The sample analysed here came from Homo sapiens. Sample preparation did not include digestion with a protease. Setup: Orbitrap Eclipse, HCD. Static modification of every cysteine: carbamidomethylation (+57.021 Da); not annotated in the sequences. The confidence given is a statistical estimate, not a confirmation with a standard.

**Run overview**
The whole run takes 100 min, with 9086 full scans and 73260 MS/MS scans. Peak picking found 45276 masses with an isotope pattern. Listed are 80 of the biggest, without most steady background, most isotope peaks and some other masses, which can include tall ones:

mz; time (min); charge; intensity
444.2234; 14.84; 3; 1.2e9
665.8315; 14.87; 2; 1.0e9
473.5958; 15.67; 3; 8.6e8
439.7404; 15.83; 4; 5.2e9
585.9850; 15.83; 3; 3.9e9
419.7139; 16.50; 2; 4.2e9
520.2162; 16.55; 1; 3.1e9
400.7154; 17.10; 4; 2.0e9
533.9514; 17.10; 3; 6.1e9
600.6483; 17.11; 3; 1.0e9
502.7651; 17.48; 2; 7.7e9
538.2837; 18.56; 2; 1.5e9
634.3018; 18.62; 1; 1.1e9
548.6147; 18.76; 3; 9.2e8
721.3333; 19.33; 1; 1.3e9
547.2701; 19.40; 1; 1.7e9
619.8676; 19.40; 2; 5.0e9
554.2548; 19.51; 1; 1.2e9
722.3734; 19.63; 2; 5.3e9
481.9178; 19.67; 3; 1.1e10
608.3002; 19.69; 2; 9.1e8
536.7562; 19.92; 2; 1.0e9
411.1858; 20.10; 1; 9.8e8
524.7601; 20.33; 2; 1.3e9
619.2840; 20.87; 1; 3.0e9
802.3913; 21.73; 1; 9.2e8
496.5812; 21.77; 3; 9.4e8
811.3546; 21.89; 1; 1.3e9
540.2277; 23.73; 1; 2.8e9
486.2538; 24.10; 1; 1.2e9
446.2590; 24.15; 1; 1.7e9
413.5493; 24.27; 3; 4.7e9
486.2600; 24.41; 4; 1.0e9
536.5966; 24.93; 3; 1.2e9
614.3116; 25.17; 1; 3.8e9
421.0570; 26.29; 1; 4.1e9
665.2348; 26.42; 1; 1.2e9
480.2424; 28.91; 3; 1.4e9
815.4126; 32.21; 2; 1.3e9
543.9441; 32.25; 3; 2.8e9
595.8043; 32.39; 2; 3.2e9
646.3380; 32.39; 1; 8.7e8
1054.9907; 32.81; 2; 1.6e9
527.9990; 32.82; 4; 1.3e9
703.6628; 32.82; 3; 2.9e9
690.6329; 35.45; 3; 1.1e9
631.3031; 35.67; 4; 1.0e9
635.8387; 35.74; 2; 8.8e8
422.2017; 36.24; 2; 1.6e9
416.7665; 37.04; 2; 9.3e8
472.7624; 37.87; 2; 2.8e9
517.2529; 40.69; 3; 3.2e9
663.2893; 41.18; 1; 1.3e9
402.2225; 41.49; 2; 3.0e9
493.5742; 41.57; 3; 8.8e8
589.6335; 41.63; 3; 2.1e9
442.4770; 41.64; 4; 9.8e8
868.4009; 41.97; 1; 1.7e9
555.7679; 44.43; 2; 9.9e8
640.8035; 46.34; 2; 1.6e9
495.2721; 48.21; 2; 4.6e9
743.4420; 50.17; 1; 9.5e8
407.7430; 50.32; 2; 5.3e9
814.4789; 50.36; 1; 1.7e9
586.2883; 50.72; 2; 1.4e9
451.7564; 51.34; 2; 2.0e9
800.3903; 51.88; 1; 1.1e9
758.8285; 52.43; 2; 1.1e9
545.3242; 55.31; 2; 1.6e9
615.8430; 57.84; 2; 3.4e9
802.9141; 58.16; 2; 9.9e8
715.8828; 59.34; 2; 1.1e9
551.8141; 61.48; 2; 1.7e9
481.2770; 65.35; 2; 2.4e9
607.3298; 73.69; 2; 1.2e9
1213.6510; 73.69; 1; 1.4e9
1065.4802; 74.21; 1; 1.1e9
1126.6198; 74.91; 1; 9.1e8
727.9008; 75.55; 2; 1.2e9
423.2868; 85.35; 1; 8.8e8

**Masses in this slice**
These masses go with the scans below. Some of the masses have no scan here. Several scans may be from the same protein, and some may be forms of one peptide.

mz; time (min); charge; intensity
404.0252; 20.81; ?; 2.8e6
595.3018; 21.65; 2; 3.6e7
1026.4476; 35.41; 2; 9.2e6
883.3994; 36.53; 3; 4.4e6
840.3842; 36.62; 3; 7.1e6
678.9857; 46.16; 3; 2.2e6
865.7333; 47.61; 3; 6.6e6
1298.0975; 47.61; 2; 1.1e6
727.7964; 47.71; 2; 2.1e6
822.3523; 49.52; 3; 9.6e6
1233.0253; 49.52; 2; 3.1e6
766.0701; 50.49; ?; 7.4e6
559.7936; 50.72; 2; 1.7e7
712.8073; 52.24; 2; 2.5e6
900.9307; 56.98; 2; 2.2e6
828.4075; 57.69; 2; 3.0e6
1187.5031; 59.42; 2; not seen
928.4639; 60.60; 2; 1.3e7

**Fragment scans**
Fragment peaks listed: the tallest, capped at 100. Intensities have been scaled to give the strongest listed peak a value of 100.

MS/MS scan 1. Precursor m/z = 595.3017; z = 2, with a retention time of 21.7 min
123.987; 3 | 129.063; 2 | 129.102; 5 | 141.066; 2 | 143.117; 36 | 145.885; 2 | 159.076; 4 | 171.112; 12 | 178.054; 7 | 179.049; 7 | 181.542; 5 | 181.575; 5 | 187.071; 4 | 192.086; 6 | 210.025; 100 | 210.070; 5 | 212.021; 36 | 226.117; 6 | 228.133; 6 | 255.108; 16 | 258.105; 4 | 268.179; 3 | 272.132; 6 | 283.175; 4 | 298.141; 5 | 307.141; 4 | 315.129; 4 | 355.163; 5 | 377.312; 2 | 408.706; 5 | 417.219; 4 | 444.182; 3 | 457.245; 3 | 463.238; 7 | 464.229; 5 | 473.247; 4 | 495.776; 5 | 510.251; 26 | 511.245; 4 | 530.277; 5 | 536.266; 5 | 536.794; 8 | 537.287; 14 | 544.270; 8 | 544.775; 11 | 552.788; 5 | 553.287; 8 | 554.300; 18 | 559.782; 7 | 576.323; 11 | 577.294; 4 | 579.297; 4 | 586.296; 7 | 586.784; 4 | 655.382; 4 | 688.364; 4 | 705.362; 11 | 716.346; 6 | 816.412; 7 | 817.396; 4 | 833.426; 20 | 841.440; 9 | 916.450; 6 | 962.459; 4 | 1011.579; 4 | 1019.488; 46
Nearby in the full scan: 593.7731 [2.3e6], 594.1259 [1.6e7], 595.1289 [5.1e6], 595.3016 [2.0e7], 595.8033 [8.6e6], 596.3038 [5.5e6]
Candidate sequences:
1) AVGEQELRKC - very strong, 99%
From: Lactotransferrin (LTF, P02788)
Fragment ions: a(2) at 143.12; b(2) at 171.11; y(1) at 179.05; b(3) at 228.13; y(2) at 307.14; int. GEQ at 315.13; y(6)-NH3²⁺ at 408.71; y(6)²⁺ at 417.22; y(3) at 463.24; y(8)²⁺ at 510.25; y(9)²⁺ at 559.78; y(4) at 576.32; prec-H2O²⁺ at 586.30; prec-NH3²⁺ at 586.78; y(5) at 705.36; y(6)-NH3 at 816.41; y(6) at 833.43; y(7) at 962.46; y(8) at 1019.49

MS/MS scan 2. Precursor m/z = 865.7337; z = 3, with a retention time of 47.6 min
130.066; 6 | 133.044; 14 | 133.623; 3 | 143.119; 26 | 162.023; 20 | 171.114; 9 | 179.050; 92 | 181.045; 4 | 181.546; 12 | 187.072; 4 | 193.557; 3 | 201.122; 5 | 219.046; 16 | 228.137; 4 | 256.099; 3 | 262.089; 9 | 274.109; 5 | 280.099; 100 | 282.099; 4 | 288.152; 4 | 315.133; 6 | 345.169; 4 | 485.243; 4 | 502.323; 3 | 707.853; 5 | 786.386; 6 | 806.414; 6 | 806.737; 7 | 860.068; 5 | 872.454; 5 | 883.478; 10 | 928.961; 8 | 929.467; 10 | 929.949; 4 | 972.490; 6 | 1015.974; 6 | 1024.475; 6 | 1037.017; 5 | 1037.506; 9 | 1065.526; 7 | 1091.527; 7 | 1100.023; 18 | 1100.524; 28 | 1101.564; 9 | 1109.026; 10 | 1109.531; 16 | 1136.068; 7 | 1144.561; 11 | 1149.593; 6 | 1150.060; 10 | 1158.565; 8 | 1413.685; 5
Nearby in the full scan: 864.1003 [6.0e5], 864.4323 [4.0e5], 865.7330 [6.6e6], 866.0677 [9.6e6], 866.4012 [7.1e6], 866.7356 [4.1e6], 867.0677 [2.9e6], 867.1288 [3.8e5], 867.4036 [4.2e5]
Relative to scan 1, the neutral mass is about 1405.59 Da heavier. Recurring here: scan 1's b(2), b(3) and y(1).
Candidate sequences:
1) AVGEQELRKCNQWSGLSEGSVTC - very strong, 99%
From: Lactotransferrin (LTF, P02788)
Fragment ions: C(cam) immonium at 133.04; a(2) at 143.12; b(2) at 171.11; y(1) at 179.05; int. GE at 187.07; b(3) at 228.14; y(2)-H2O at 262.09; y(2) at 280.10; int. GEQ at 315.13; b(5) at 485.24; prec-NH3³⁺ at 860.07; b(8) at 883.48; b(16)²⁺ at 928.96; b(16)²⁺ 13C at 929.47; b(17)²⁺ at 972.49; b(18)²⁺ at 1037.02; b(19)²⁺ at 1065.53; b(20)-H2O²⁺ at 1100.02; b(20)-NH3²⁺ at 1100.52; b(20)²⁺ at 1109.03; b(20)²⁺ 13C at 1109.53; b(21)-NH3²⁺ at 1150.06; b(21)²⁺ at 1158.57; b(12) at 1413.69

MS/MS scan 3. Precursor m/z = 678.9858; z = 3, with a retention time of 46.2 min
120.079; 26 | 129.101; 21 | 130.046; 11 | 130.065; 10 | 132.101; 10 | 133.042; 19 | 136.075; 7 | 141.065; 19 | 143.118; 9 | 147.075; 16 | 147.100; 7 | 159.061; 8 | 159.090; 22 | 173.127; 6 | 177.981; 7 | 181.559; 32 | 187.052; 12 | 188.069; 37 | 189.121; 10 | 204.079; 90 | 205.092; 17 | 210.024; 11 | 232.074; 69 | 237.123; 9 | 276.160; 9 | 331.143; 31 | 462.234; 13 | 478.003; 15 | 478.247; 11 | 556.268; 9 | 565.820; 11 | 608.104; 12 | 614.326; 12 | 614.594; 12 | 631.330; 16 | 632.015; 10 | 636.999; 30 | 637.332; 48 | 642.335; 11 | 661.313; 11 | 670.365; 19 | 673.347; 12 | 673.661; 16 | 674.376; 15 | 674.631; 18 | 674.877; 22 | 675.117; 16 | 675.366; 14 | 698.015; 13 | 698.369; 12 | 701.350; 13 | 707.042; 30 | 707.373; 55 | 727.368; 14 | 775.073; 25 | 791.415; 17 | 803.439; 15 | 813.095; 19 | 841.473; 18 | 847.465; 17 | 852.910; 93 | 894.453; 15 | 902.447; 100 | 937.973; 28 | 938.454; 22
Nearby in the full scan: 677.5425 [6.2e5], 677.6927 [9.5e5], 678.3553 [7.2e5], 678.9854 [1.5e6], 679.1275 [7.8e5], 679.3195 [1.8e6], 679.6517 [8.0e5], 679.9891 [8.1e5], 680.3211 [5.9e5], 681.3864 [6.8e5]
Candidate sequences:
1) CAVGEQELRKCNQWSGL - very strong, 99%
From: Lactotransferrin (LTF, P02788)
Fragment ions: y(1) at 132.10; a(1) at 133.04; W immonium at 159.09; y(2) at 189.12; a(2) at 204.08; b(2) at 232.07; y(3) at 276.16; b(3) at 331.14; y(4) at 462.23; y(10)²⁺ at 631.33; y(14)²⁺ at 852.91; y(15)²⁺ at 902.45; y(16)²⁺ at 937.97

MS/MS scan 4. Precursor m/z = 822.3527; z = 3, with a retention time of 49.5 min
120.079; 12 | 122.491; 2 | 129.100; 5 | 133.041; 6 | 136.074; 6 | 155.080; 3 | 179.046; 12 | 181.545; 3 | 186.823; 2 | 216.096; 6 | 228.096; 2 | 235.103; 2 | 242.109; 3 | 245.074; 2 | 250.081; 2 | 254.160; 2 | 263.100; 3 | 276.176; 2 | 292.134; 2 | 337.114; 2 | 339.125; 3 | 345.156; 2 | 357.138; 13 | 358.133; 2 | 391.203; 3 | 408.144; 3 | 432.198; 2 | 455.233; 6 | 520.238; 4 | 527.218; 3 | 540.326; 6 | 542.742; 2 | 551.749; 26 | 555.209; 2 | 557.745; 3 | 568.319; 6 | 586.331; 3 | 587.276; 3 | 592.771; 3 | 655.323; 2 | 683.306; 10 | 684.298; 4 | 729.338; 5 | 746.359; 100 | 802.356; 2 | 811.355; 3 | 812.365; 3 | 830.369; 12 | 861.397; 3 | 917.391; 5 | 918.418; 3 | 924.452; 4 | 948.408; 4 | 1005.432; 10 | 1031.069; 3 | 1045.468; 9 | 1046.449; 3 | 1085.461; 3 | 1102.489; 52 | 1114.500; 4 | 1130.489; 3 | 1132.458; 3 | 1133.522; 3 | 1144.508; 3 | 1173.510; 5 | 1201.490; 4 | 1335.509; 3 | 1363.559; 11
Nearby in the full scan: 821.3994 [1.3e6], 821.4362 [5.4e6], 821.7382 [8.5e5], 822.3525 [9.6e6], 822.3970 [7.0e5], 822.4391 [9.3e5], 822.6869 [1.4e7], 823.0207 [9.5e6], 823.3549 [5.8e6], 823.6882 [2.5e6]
Candidate sequences:
1) KFDEYFSQSCAPGSDPRSNLC - very strong, 99%
From: Lactotransferrin (LTF, P02788)
Fragment ions: F immonium at 120.08; C(cam) immonium at 133.04; Y immonium at 136.07; int. PG at 155.08; y(1) at 179.05; int. SQ at 216.10; int. DE at 245.07; int. PR at 254.16; int. FD at 263.10; b(2) at 276.18; y(2) at 292.13; int. PGSD at 357.14; b(3) at 391.20; int. PRSN at 455.23; b(4) at 520.24; y(10)-H2O²⁺ at 542.74; y(10)²⁺ at 551.75; int. FDEY at 555.21; b(9)-H2O²⁺ at 557.75; int. PRSNL at 568.32; y(11)²⁺ at 587.28; b(5) at 683.31; y(6)-NH3 at 729.34; y(6) at 746.36; b(6)-H2O at 812.37; b(6) at 830.37; y(7) at 861.40; b(7) at 917.39; y(8) at 948.41; y(9) at 1005.43; b(8) at 1045.47; y(10)-NH3 at 1085.46; y(10) at 1102.49; b(9)-H2O at 1114.50; y(11) at 1173.51; b(11) at 1363.56

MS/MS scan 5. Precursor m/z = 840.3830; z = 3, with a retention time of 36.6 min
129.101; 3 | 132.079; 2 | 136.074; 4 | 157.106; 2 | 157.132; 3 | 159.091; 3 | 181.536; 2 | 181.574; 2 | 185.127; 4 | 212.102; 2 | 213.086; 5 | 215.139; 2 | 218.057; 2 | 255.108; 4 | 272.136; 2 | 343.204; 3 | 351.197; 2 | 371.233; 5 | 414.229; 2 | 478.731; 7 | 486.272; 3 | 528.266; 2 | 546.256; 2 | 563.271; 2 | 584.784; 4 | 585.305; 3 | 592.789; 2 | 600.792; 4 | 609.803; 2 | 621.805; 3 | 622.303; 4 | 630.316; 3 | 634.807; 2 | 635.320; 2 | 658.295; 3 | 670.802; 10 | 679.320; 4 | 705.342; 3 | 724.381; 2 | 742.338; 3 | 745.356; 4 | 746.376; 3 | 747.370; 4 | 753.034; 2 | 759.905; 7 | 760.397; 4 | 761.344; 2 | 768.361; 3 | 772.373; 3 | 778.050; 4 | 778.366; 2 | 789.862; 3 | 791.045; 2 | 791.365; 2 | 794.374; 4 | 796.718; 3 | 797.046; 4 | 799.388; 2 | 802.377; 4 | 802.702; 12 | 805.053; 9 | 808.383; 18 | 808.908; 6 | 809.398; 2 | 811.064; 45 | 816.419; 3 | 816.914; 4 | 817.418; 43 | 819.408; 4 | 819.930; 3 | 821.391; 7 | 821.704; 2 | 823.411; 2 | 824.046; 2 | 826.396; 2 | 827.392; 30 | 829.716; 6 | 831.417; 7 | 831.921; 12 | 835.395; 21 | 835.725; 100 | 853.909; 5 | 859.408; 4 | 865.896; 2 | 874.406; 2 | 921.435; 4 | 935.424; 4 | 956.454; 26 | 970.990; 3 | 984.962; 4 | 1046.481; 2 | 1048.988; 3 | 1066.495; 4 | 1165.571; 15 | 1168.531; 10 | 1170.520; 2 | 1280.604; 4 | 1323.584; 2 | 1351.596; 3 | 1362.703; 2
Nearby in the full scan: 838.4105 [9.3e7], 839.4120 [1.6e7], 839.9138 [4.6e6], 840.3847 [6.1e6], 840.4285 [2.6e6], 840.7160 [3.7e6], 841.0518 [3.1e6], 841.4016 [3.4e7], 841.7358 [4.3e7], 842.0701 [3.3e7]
Candidate sequences:
1) LAENYKSQQSSDPDPNCVDRPV - strong, 90%
From: Lactotransferrin (LTF, P02788)
Fragment ions: Y immonium at 136.07; a(2) at 157.13; b(2) at 185.13; y(2) at 215.14; y(3) at 371.23; y(8)²⁺ at 478.73; y(4) at 486.27; y(10)²⁺ at 584.78; b(11)-H2O²⁺ at 609.80; y(6) at 745.36; y(7) at 859.41; y(8) at 956.45; y(18)²⁺ at 1046.48; y(10) at 1168.53; b(12) at 1351.60

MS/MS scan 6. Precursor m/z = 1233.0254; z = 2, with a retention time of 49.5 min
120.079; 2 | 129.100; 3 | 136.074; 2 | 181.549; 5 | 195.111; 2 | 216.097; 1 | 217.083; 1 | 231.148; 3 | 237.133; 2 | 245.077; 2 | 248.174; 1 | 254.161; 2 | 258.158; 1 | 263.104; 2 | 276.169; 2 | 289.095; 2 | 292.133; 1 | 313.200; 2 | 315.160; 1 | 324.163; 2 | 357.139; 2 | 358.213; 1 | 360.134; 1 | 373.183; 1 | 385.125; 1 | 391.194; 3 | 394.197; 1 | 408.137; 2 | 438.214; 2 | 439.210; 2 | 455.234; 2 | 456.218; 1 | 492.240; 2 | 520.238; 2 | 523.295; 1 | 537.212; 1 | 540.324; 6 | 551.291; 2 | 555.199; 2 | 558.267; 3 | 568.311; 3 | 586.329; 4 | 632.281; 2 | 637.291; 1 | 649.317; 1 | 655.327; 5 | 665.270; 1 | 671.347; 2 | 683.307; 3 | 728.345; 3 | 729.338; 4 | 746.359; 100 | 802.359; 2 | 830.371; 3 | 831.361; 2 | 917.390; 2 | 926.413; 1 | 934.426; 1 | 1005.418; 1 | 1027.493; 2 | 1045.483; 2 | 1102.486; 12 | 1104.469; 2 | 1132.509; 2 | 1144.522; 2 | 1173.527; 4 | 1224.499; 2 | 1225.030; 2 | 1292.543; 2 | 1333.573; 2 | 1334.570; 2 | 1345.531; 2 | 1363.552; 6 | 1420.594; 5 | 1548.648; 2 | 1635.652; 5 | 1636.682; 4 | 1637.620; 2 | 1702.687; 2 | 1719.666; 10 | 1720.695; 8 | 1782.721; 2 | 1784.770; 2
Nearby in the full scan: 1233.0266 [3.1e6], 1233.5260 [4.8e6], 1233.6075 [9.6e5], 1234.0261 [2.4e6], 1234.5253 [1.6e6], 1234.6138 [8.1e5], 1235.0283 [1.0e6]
The same neutral mass as scan 4, at another charge and at about the same time. The peaks in common include scan 4's b(6), b(7), b(8), b(11), y(2), y(6), y(10) and y(11).
Candidate sequences:
1) KFDEYFSQSCAPGSDPRSNLC - very strong, 99%
From: Lactotransferrin (LTF, P02788)
Fragment ions: F immonium at 120.08; Y immonium at 136.07; int. SQ at 216.10; int. DE-CO at 217.08; int. DE at 245.08; a(2) at 248.17; int. PR at 254.16; b(2)-H2O at 258.16; int. FD at 263.10; b(2) at 276.17; y(2) at 292.13; int. PGSD at 357.14; b(3)-H2O at 373.18; b(3) at 391.19; int. DEY at 408.14; int. PRSN at 455.23; int. SDPR at 456.22; a(4) at 492.24; b(4) at 520.24; y(5)-NH3 at 632.28; y(5) at 649.32; b(5) at 683.31; y(6)-H2O at 728.35; y(6)-NH3 at 729.34; y(6) at 746.36; b(6) at 830.37; b(7) at 917.39; b(8) at 1045.48; y(10) at 1102.49; b(9) at 1132.51; y(11) at 1173.53; prec-NH3²⁺ at 1224.50; b(10) at 1292.54; y(12) at 1333.57; y(12) 13C at 1334.57; b(11)-H2O at 1345.53; b(11) at 1363.55; y(13) at 1420.59; y(14) at 1548.65; y(15) at 1635.65; b(15)-NH3 at 1702.69; b(15) at 1719.67; y(16) at 1782.72

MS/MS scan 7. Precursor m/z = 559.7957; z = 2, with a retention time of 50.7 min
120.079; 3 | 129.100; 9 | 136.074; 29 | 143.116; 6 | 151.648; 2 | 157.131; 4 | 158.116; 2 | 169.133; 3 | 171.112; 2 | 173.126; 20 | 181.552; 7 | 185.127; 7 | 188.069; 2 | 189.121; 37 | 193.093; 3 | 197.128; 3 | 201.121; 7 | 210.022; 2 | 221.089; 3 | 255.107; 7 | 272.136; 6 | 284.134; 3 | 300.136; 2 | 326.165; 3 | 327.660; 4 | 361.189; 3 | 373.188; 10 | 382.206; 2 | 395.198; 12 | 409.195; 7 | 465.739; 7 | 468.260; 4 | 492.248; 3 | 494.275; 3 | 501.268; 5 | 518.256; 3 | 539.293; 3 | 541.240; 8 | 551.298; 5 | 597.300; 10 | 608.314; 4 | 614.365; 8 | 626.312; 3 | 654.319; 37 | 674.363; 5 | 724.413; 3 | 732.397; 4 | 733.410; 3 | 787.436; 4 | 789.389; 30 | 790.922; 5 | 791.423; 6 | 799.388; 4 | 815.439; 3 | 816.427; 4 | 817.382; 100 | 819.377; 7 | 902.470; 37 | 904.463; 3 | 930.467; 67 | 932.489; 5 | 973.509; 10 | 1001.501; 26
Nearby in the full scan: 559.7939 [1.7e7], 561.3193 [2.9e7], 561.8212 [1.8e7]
Candidate sequences:
1) DRPVEGYLAV - strong, 95%
From: Lactotransferrin (LTF, P02788)
Fragment ions: Y immonium at 136.07; int. LA-CO at 157.13; int. PV-CO at 169.13; y(2)-H2O at 171.11; int. LA at 185.13; y(2) at 189.12; int. PV at 197.13; int. GY at 221.09; b(2)-NH3 at 255.11; b(2) at 272.14; b(6)²⁺ at 327.66; b(7)²⁺ at 409.20; b(8)²⁺ at 465.74; b(4) at 468.26; b(9)-H2O²⁺ at 492.25; b(5) at 597.30; b(6) at 654.32; y(7)-H2O at 732.40; a(7) at 789.39; b(7)-H2O at 799.39; b(7) at 817.38; a(8) at 902.47; b(8) at 930.47; a(9) at 973.51; b(9) at 1001.50

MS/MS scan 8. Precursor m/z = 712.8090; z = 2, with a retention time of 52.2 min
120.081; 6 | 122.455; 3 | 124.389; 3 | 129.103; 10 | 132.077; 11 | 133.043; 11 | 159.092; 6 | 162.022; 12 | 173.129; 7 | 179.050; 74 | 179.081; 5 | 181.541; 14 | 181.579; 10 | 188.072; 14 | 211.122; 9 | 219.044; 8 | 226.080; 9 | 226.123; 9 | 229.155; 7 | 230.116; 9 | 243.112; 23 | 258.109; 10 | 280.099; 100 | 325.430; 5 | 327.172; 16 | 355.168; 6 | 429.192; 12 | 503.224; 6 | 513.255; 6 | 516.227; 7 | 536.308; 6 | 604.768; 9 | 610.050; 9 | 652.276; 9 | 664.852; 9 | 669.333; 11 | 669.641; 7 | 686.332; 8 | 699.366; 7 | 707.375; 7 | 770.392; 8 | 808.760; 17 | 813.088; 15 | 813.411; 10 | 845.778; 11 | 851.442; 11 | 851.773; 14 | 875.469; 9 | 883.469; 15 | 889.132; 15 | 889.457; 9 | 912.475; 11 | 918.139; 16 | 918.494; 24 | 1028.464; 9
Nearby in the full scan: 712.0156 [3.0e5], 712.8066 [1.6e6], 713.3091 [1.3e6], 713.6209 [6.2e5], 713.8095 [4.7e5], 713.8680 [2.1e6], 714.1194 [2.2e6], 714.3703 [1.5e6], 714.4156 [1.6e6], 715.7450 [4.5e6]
Compared with scan 2, the neutral mass is about 1170.58 Da lighter. The peaks in common include that scan's y(1) and y(2). Shifted by that mass: that scan's b(12) to 243.11 (b(2) here).
Candidate sequences:
1) NQWSGLSEGSVTC - very strong, 99%
From: Lactotransferrin (LTF, P02788)
Fragment ions: W immonium at 159.09; y(1) at 179.05; b(2) at 243.11; y(2) at 280.10; b(3) at 429.19; b(4) at 516.23; y(6) at 652.28; b(6) at 686.33; b(10)-H2O at 1028.46

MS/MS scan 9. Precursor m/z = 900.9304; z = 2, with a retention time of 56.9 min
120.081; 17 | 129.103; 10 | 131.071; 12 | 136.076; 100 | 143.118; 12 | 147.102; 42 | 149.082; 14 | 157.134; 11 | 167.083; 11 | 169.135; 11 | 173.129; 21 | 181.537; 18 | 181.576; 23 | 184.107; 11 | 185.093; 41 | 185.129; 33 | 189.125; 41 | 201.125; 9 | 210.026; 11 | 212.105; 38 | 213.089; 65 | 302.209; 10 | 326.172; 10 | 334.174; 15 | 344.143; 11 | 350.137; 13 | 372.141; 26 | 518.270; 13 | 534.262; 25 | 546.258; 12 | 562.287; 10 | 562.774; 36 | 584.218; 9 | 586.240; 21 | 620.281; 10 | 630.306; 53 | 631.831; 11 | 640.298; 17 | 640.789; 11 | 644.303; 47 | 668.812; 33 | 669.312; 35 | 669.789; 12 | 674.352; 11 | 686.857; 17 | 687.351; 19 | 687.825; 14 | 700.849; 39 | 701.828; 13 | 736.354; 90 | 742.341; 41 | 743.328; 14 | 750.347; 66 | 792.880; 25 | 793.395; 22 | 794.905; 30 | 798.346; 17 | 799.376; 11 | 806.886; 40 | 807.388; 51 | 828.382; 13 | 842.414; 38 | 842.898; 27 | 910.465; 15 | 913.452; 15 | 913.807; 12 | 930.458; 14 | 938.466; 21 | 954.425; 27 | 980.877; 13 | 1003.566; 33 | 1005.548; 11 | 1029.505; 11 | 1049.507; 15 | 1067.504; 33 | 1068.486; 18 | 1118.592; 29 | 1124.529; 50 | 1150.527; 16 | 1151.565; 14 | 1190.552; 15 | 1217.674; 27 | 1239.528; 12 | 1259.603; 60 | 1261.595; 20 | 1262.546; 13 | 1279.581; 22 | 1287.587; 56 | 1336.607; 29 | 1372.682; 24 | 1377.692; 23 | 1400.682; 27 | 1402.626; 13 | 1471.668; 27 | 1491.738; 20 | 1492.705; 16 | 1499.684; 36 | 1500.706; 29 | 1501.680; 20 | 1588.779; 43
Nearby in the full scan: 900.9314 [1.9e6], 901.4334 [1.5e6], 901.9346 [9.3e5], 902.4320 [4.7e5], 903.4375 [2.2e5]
Compared with scan 7, the neutral mass is about 682.27 Da heavier. Shared peaks include scan 7's y(2). Moved by the same mass: scan 7's b(2) to 954.43 (b(8) here), b(4) to 1150.53 (b(10) here), b(5) to 1279.58 (b(11) here), b(6) to 1336.61 (b(12) here), b(7) to 1499.68 (b(13) here).
Candidate sequences:
1) PDPNCVDRPVEGYLAV - very strong, 99%
From: Lactotransferrin (LTF, P02788)
Fragment ions: Y immonium at 136.08; a(2) at 185.09; y(2) at 189.13; b(2) at 213.09; y(3) at 302.21; int. PVE at 326.17; int. EGY at 350.14; int. PVEGY at 546.26; b(5) at 584.22; b(11)²⁺ at 640.30; b(12)²⁺ at 668.81; b(12)²⁺ 13C at 669.31; int. PNCVDR at 742.34; b(13)²⁺ at 750.35; y(14)²⁺ at 794.91; b(14)²⁺ at 806.89; b(14)²⁺ 13C at 807.39; b(15)²⁺ at 842.41; b(8) at 954.43; y(9) at 1003.57; y(10) at 1118.59; b(10) at 1150.53; y(11) at 1217.67; b(11)-H2O at 1261.60; b(11)-NH3 at 1262.55; b(11) at 1279.58; b(12) at 1336.61; y(12) at 1377.69; a(13) at 1471.67; y(13) at 1491.74; b(13) at 1499.68; y(14) at 1588.78

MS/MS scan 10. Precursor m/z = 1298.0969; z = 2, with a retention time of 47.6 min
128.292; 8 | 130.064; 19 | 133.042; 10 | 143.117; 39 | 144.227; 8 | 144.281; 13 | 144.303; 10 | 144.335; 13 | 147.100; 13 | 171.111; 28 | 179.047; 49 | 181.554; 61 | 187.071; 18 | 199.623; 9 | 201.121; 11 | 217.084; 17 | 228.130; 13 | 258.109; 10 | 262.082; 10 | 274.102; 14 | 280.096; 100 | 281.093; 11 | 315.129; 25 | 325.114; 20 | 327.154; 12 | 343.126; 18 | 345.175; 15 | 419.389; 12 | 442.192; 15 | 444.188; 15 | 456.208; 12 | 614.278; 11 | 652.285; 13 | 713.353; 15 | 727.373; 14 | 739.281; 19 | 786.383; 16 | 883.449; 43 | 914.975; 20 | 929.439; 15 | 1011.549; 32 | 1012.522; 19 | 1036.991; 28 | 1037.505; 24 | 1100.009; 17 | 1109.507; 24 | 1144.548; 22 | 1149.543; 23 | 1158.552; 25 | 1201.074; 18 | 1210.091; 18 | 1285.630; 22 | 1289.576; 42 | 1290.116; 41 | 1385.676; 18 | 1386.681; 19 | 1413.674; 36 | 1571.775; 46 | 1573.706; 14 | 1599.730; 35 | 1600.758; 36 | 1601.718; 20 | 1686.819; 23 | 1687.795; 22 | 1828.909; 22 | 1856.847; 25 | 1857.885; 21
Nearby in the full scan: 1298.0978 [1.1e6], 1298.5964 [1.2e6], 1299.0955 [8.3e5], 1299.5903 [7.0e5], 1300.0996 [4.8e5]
Same neutral mass as scan 2, at another charge and at about the same time. Shared peaks include scan 2's b(2), b(3), b(12), b(21)²⁺, y(1) and y(2).
Candidate sequences:
1) AVGEQELRKCNQWSGLSEGSVTC - very strong, 99%
From: Lactotransferrin (LTF, P02788)
Fragment ions: C(cam) immonium at 133.04; a(2) at 143.12; b(2) at 171.11; y(1) at 179.05; b(3) at 228.13; y(2)-H2O at 262.08; int. SEG at 274.10; y(2) at 280.10; int. GEQ at 315.13; int. SGLS at 345.18; b(6) at 614.28; b(7) at 727.37; y(7) at 739.28; b(8) at 883.45; b(9) at 1011.55; b(18)²⁺ at 1036.99; b(20)-H2O²⁺ at 1100.01; b(21)-H2O²⁺ at 1149.54; b(21)²⁺ at 1158.55; b(11) at 1285.63; prec-NH3²⁺ at 1289.58; b(12) at 1413.67; b(14) at 1686.82

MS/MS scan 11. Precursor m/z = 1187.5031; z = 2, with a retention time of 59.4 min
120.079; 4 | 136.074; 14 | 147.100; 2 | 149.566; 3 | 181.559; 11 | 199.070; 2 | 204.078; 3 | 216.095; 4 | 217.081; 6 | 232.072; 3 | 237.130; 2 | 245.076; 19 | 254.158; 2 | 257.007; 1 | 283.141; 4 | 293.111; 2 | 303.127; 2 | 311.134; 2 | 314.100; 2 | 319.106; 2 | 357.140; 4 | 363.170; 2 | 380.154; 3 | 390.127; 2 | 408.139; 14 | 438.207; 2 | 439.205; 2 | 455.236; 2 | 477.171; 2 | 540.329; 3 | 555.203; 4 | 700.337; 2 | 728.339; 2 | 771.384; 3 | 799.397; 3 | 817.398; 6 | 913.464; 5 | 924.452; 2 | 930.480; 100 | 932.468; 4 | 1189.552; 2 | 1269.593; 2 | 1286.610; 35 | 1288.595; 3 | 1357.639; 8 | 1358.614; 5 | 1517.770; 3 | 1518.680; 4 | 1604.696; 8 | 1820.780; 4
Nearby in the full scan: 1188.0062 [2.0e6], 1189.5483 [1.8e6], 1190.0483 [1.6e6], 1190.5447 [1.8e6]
Candidate sequences:
1) DEYFSQSCAPGSDPRSNLCAL - strong, 90%
From: Lactotransferrin (LTF, P02788)
Fragment ions: F immonium at 120.08; Y immonium at 136.07; int. CA-CO at 204.08; int. SQ at 216.10; a(2) at 217.08; int. CA at 232.07; b(2) at 245.08; int. PR at 254.16; int. EY at 293.11; int. SQS at 303.13; int. SCA at 319.11; int. PGSD at 357.14; y(3) at 363.17; b(3)-H2O at 390.13; b(3) at 408.14; int. PRSN at 455.24; b(4) at 555.20; y(8)-NH3 at 913.46; y(8) at 930.48; y(11) at 1189.55; y(12)-NH3 at 1269.59; y(12) at 1286.61; y(13) at 1357.64; y(15) at 1604.70

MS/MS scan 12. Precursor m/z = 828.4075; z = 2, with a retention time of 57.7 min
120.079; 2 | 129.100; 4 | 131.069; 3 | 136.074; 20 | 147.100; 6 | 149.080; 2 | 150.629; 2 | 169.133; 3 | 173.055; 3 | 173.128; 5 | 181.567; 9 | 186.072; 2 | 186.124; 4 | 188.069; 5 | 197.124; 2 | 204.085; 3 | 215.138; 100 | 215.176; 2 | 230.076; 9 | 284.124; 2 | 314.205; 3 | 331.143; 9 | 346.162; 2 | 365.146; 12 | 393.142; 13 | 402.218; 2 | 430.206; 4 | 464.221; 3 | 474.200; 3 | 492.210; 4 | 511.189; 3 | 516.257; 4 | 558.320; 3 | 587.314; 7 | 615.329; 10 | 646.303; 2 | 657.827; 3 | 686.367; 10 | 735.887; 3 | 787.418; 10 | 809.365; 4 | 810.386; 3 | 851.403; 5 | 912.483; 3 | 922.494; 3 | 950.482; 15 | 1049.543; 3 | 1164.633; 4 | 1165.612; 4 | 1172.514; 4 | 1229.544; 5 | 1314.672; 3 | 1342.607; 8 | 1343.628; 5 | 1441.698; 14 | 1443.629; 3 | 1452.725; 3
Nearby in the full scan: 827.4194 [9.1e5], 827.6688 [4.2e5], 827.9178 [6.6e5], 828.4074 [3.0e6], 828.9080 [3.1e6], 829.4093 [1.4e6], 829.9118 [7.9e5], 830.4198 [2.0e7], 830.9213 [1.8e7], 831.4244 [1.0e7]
Candidate sequences:
1) DGGYVYTAGKCGLVPV - very strong, 99%
From: Lactotransferrin (LTF, P02788)
Fragment ions: Y immonium at 136.07; b(2) at 173.06; int. GK at 186.12; y(2) at 215.14; b(3) at 230.08; y(3) at 314.21; int. CGL at 331.14; a(4) at 365.15; b(4) at 393.14; b(5)-H2O at 474.20; b(5) at 492.21; b(11) at 1172.51; b(12) at 1229.54; b(13) at 1342.61; b(14) at 1441.70

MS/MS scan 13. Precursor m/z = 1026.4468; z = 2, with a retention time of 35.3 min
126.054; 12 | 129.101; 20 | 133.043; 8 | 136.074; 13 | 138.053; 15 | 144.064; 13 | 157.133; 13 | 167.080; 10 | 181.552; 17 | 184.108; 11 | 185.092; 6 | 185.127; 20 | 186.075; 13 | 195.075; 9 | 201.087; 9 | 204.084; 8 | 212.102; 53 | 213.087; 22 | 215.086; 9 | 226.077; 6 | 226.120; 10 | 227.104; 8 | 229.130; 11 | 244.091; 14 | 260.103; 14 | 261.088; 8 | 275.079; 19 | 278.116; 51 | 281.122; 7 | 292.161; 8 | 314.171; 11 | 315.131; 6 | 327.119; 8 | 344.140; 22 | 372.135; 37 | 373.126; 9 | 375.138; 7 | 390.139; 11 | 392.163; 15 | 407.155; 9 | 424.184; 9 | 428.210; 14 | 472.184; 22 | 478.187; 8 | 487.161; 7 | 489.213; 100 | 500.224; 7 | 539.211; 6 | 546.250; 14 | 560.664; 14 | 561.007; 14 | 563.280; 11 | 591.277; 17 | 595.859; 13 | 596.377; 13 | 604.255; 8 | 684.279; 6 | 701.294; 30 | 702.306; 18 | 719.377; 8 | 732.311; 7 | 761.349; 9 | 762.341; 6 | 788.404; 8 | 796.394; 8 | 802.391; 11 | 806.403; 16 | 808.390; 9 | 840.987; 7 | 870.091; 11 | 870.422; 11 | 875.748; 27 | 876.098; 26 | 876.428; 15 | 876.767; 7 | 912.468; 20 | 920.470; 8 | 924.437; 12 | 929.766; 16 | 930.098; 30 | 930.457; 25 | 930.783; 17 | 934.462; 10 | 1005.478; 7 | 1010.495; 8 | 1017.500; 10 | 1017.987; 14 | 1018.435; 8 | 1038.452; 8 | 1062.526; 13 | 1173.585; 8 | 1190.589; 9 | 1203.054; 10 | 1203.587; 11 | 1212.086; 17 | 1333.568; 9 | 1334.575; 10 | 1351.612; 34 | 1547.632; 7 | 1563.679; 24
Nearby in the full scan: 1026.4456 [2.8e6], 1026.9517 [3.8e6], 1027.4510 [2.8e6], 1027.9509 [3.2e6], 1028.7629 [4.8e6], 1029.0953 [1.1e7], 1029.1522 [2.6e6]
Against scan 5, this peptide measures about 467.25 Da lighter. Recurring here: scan 5's b(2) and b(12). Moved by the same mass: scan 5's y(7) to 392.16 (y(3) here), y(8) to 489.21 (y(4) here), y(10) to 701.29 (y(6) here).
Candidate sequences:
1) LAENYKSQQSSDPDPNCV - very strong, 99%
From: Lactotransferrin (LTF, P02788)
Fragment ions: C(cam) immonium at 133.04; Y immonium at 136.07; a(2) at 157.13; b(2) at 185.13; y(2) at 278.12; b(3) at 314.17; int. AEN at 315.13; int. PNC at 372.14; y(3)-NH3 at 375.14; y(3) at 392.16; int. ENY at 407.16; int. PDPN at 424.18; b(4) at 428.21; y(4)-NH3 at 472.18; int. DPNC at 487.16; y(4) at 489.21; a(5) at 563.28; b(5) at 591.28; y(6) at 701.29; b(6) at 719.38; b(7)-H2O at 788.40; b(7) at 806.40; b(8) at 934.46; b(9) at 1062.53; b(12)-NH3 at 1334.58; b(12) at 1351.61; b(14) at 1563.68

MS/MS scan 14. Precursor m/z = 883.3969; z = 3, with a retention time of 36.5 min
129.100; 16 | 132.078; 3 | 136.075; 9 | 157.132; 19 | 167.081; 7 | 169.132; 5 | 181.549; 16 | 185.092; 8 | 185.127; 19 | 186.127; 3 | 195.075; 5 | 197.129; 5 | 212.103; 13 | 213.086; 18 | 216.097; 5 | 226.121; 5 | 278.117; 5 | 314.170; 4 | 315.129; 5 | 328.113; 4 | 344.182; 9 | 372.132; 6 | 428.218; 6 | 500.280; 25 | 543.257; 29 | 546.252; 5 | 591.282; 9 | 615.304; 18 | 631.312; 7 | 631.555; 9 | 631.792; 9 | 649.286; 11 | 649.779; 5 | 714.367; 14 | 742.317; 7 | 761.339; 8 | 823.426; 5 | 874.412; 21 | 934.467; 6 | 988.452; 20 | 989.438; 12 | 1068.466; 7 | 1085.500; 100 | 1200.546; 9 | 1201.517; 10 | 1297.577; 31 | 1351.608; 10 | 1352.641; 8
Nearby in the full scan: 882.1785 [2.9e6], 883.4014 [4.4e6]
Compared with scan 5, the neutral mass is about 129.04 Da heavier. The peaks in common include scan 5's b(2) and b(12). Shifted by that mass: scan 5's y(2) to 344.18 (y(3) here), y(3) to 500.28 (y(4) here), y(4) to 615.30 (y(5) here), y(6) to 874.41 (y(7) here), y(7) to 988.45 (y(8) here).
Candidate sequences:
1) LAENYKSQQSSDPDPNCVDRPVE - very strong, 99%
From: Lactotransferrin (LTF, P02788)
Fragment ions: Y immonium at 136.08; a(2) at 157.13; int. PV-CO at 169.13; int. DP-CO at 185.09; b(2) at 185.13; int. PV at 197.13; int. PN at 212.10; int. DP at 213.09; int. SQ at 216.10; b(3) at 314.17; int. AEN at 315.13; int. DPD at 328.11; y(3) at 344.18; int. PNC at 372.13; b(4) at 428.22; y(4) at 500.28; y(9)²⁺ at 543.26; b(5) at 591.28; y(5) at 615.30; y(11)²⁺ at 649.29; y(6) at 714.37; y(7) at 874.41; b(8) at 934.47; y(8) at 988.45; y(9)-NH3 at 1068.47; y(9) at 1085.50; y(10) at 1200.55; b(21)²⁺ at 1201.52; y(11) at 1297.58; b(12) at 1351.61

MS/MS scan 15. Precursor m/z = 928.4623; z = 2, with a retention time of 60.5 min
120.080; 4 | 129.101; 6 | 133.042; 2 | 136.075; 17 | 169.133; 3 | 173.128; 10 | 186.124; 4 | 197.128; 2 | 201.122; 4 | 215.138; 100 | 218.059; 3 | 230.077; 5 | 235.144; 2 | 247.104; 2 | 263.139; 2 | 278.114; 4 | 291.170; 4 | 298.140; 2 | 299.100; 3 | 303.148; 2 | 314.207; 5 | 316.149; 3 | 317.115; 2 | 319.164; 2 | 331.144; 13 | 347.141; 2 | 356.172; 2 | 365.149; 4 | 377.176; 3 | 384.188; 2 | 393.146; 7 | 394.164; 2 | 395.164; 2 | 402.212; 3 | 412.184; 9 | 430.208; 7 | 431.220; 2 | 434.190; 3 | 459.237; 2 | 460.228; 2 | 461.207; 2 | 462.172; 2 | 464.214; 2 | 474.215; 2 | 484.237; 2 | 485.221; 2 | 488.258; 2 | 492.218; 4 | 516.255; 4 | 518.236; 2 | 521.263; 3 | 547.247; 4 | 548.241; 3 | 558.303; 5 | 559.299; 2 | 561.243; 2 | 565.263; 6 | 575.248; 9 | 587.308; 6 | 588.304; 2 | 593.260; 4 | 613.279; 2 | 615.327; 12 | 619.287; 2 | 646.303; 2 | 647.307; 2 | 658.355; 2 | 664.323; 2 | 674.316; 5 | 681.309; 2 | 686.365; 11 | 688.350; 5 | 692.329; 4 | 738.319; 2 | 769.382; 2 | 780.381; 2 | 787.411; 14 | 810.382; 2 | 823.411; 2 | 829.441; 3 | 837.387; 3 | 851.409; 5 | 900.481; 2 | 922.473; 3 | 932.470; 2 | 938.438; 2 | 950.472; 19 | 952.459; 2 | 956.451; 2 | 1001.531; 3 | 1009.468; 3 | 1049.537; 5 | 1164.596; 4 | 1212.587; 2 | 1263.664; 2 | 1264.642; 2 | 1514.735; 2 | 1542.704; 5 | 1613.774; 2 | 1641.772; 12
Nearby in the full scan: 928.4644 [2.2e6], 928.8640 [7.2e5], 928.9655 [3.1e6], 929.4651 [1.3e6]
Relative to scan 12, this peptide measures about 200.11 Da heavier. Recurring here: scan 12's y(2) and y(3). Moved by the same mass: scan 12's b(4) to 593.26 (b(6) here), b(5) to 692.33 (b(7) here), b(13) to 1542.70 (b(15) here).
Candidate sequences:
1) SLDGGYVYTAGKCGLVPV - very strong, 99%
From: Lactotransferrin (LTF, P02788)
Fragment ions: C(cam) immonium at 133.04; Y immonium at 136.08; a(2) at 173.13; int. GK at 186.12; y(2)-H2O at 197.13; b(2) at 201.12; y(2) at 215.14; int. CG at 218.06; int. DGG at 230.08; int. YV-CO at 235.14; int. YV at 263.14; int. GGY at 278.11; b(3)-H2O at 298.14; y(3) at 314.21; b(3) at 316.15; int. CGL at 331.14; b(5)-H2O at 412.18; int. CGLV at 430.21; int. KCGL at 459.24; a(6) at 565.26; b(6)-H2O at 575.25; b(6) at 593.26; a(7) at 664.32; b(7)-H2O at 674.32; b(7) at 692.33; b(8)-H2O at 837.39; y(9) at 900.48; b(9)-H2O at 938.44; b(9) at 956.45; y(10) at 1001.53; b(10)-H2O at 1009.47; y(11) at 1164.60; b(12) at 1212.59; y(12) at 1263.66; b(15) at 1542.70; b(16) at 1641.77

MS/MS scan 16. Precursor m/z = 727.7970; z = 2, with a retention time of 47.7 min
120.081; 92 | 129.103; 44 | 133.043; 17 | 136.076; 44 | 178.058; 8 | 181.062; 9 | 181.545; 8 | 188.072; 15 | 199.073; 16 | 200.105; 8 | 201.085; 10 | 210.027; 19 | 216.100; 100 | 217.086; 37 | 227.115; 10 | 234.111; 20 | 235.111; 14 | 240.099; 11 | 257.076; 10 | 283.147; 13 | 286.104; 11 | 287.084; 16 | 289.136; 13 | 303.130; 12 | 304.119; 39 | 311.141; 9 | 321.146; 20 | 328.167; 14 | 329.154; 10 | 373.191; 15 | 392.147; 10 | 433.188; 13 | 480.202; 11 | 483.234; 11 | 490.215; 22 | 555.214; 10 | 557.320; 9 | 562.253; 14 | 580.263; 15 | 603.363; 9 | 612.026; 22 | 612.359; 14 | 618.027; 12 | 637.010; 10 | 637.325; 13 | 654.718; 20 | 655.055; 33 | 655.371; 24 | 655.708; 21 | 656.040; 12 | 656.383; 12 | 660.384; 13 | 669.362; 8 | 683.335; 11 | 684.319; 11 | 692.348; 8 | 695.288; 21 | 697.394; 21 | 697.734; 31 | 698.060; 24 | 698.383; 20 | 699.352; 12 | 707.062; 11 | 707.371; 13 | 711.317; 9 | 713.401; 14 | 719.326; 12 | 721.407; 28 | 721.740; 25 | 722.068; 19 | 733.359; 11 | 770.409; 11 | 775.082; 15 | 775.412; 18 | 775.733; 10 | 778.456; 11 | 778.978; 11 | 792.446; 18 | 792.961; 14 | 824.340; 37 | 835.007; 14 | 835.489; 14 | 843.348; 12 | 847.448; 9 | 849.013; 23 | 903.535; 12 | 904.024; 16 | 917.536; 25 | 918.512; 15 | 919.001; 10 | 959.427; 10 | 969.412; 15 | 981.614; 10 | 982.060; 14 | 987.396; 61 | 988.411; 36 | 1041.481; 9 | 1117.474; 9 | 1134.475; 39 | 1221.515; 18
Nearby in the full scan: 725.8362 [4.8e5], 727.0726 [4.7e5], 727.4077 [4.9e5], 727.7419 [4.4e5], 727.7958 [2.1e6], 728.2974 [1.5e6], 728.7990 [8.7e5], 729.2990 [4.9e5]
Candidate sequences:
1) GSCKFDEYFSQS - very strong, 99%
From: Lactotransferrin (LTF, P02788)
Fragment ions: F immonium at 120.08; Y immonium at 136.08; y(2)-H2O at 216.10; y(2)-NH3 at 217.09; y(2) at 234.11; b(3)-H2O at 287.08; y(3)-H2O at 303.13; y(3)-NH3 at 304.12; y(3) at 321.15; b(4) at 433.19; int. FDEY at 555.21; b(5)-H2O at 562.25; b(5) at 580.26; b(6) at 695.29; b(7) at 824.34; b(8) at 987.40; b(9) at 1134.48; b(10) at 1221.52

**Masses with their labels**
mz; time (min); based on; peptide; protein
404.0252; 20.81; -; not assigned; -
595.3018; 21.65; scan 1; AVGEQELRKC; LTF
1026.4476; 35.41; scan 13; LAENYKSQQSSDPDPNCV; LTF
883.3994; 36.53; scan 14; LAENYKSQQSSDPDPNCVDRPVE; LTF
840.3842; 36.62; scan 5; LAENYKSQQSSDPDPNCVDRPV; LTF
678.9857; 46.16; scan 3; CAVGEQELRKCNQWSGL; LTF
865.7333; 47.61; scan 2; AVGEQELRKCNQWSGLSEGSVTC; LTF
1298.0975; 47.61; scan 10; AVGEQELRKCNQWSGLSEGSVTC; LTF
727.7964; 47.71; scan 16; GSCKFDEYFSQS; LTF
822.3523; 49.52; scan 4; KFDEYFSQSCAPGSDPRSNLC; LTF
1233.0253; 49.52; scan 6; KFDEYFSQSCAPGSDPRSNLC; LTF
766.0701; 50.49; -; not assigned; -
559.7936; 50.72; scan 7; DRPVEGYLAV; LTF
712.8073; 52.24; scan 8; NQWSGLSEGSVTC; LTF
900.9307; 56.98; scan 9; PDPNCVDRPVEGYLAV; LTF
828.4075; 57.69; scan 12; DGGYVYTAGKCGLVPV; LTF
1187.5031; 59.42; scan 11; DEYFSQSCAPGSDPRSNLCAL; LTF
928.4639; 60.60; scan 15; SLDGGYVYTAGKCGLVPV; LTF

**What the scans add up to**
- Scans 1, 2, 3, 4, 5, 6, 7, 8, 9, 10, 11, 12, 13, 14, 15 and 16: 14 peptides of Lactotransferrin (LTF, P02788). These scans cover residues 367-390, 412-457 and 500-525 of its 710 residues.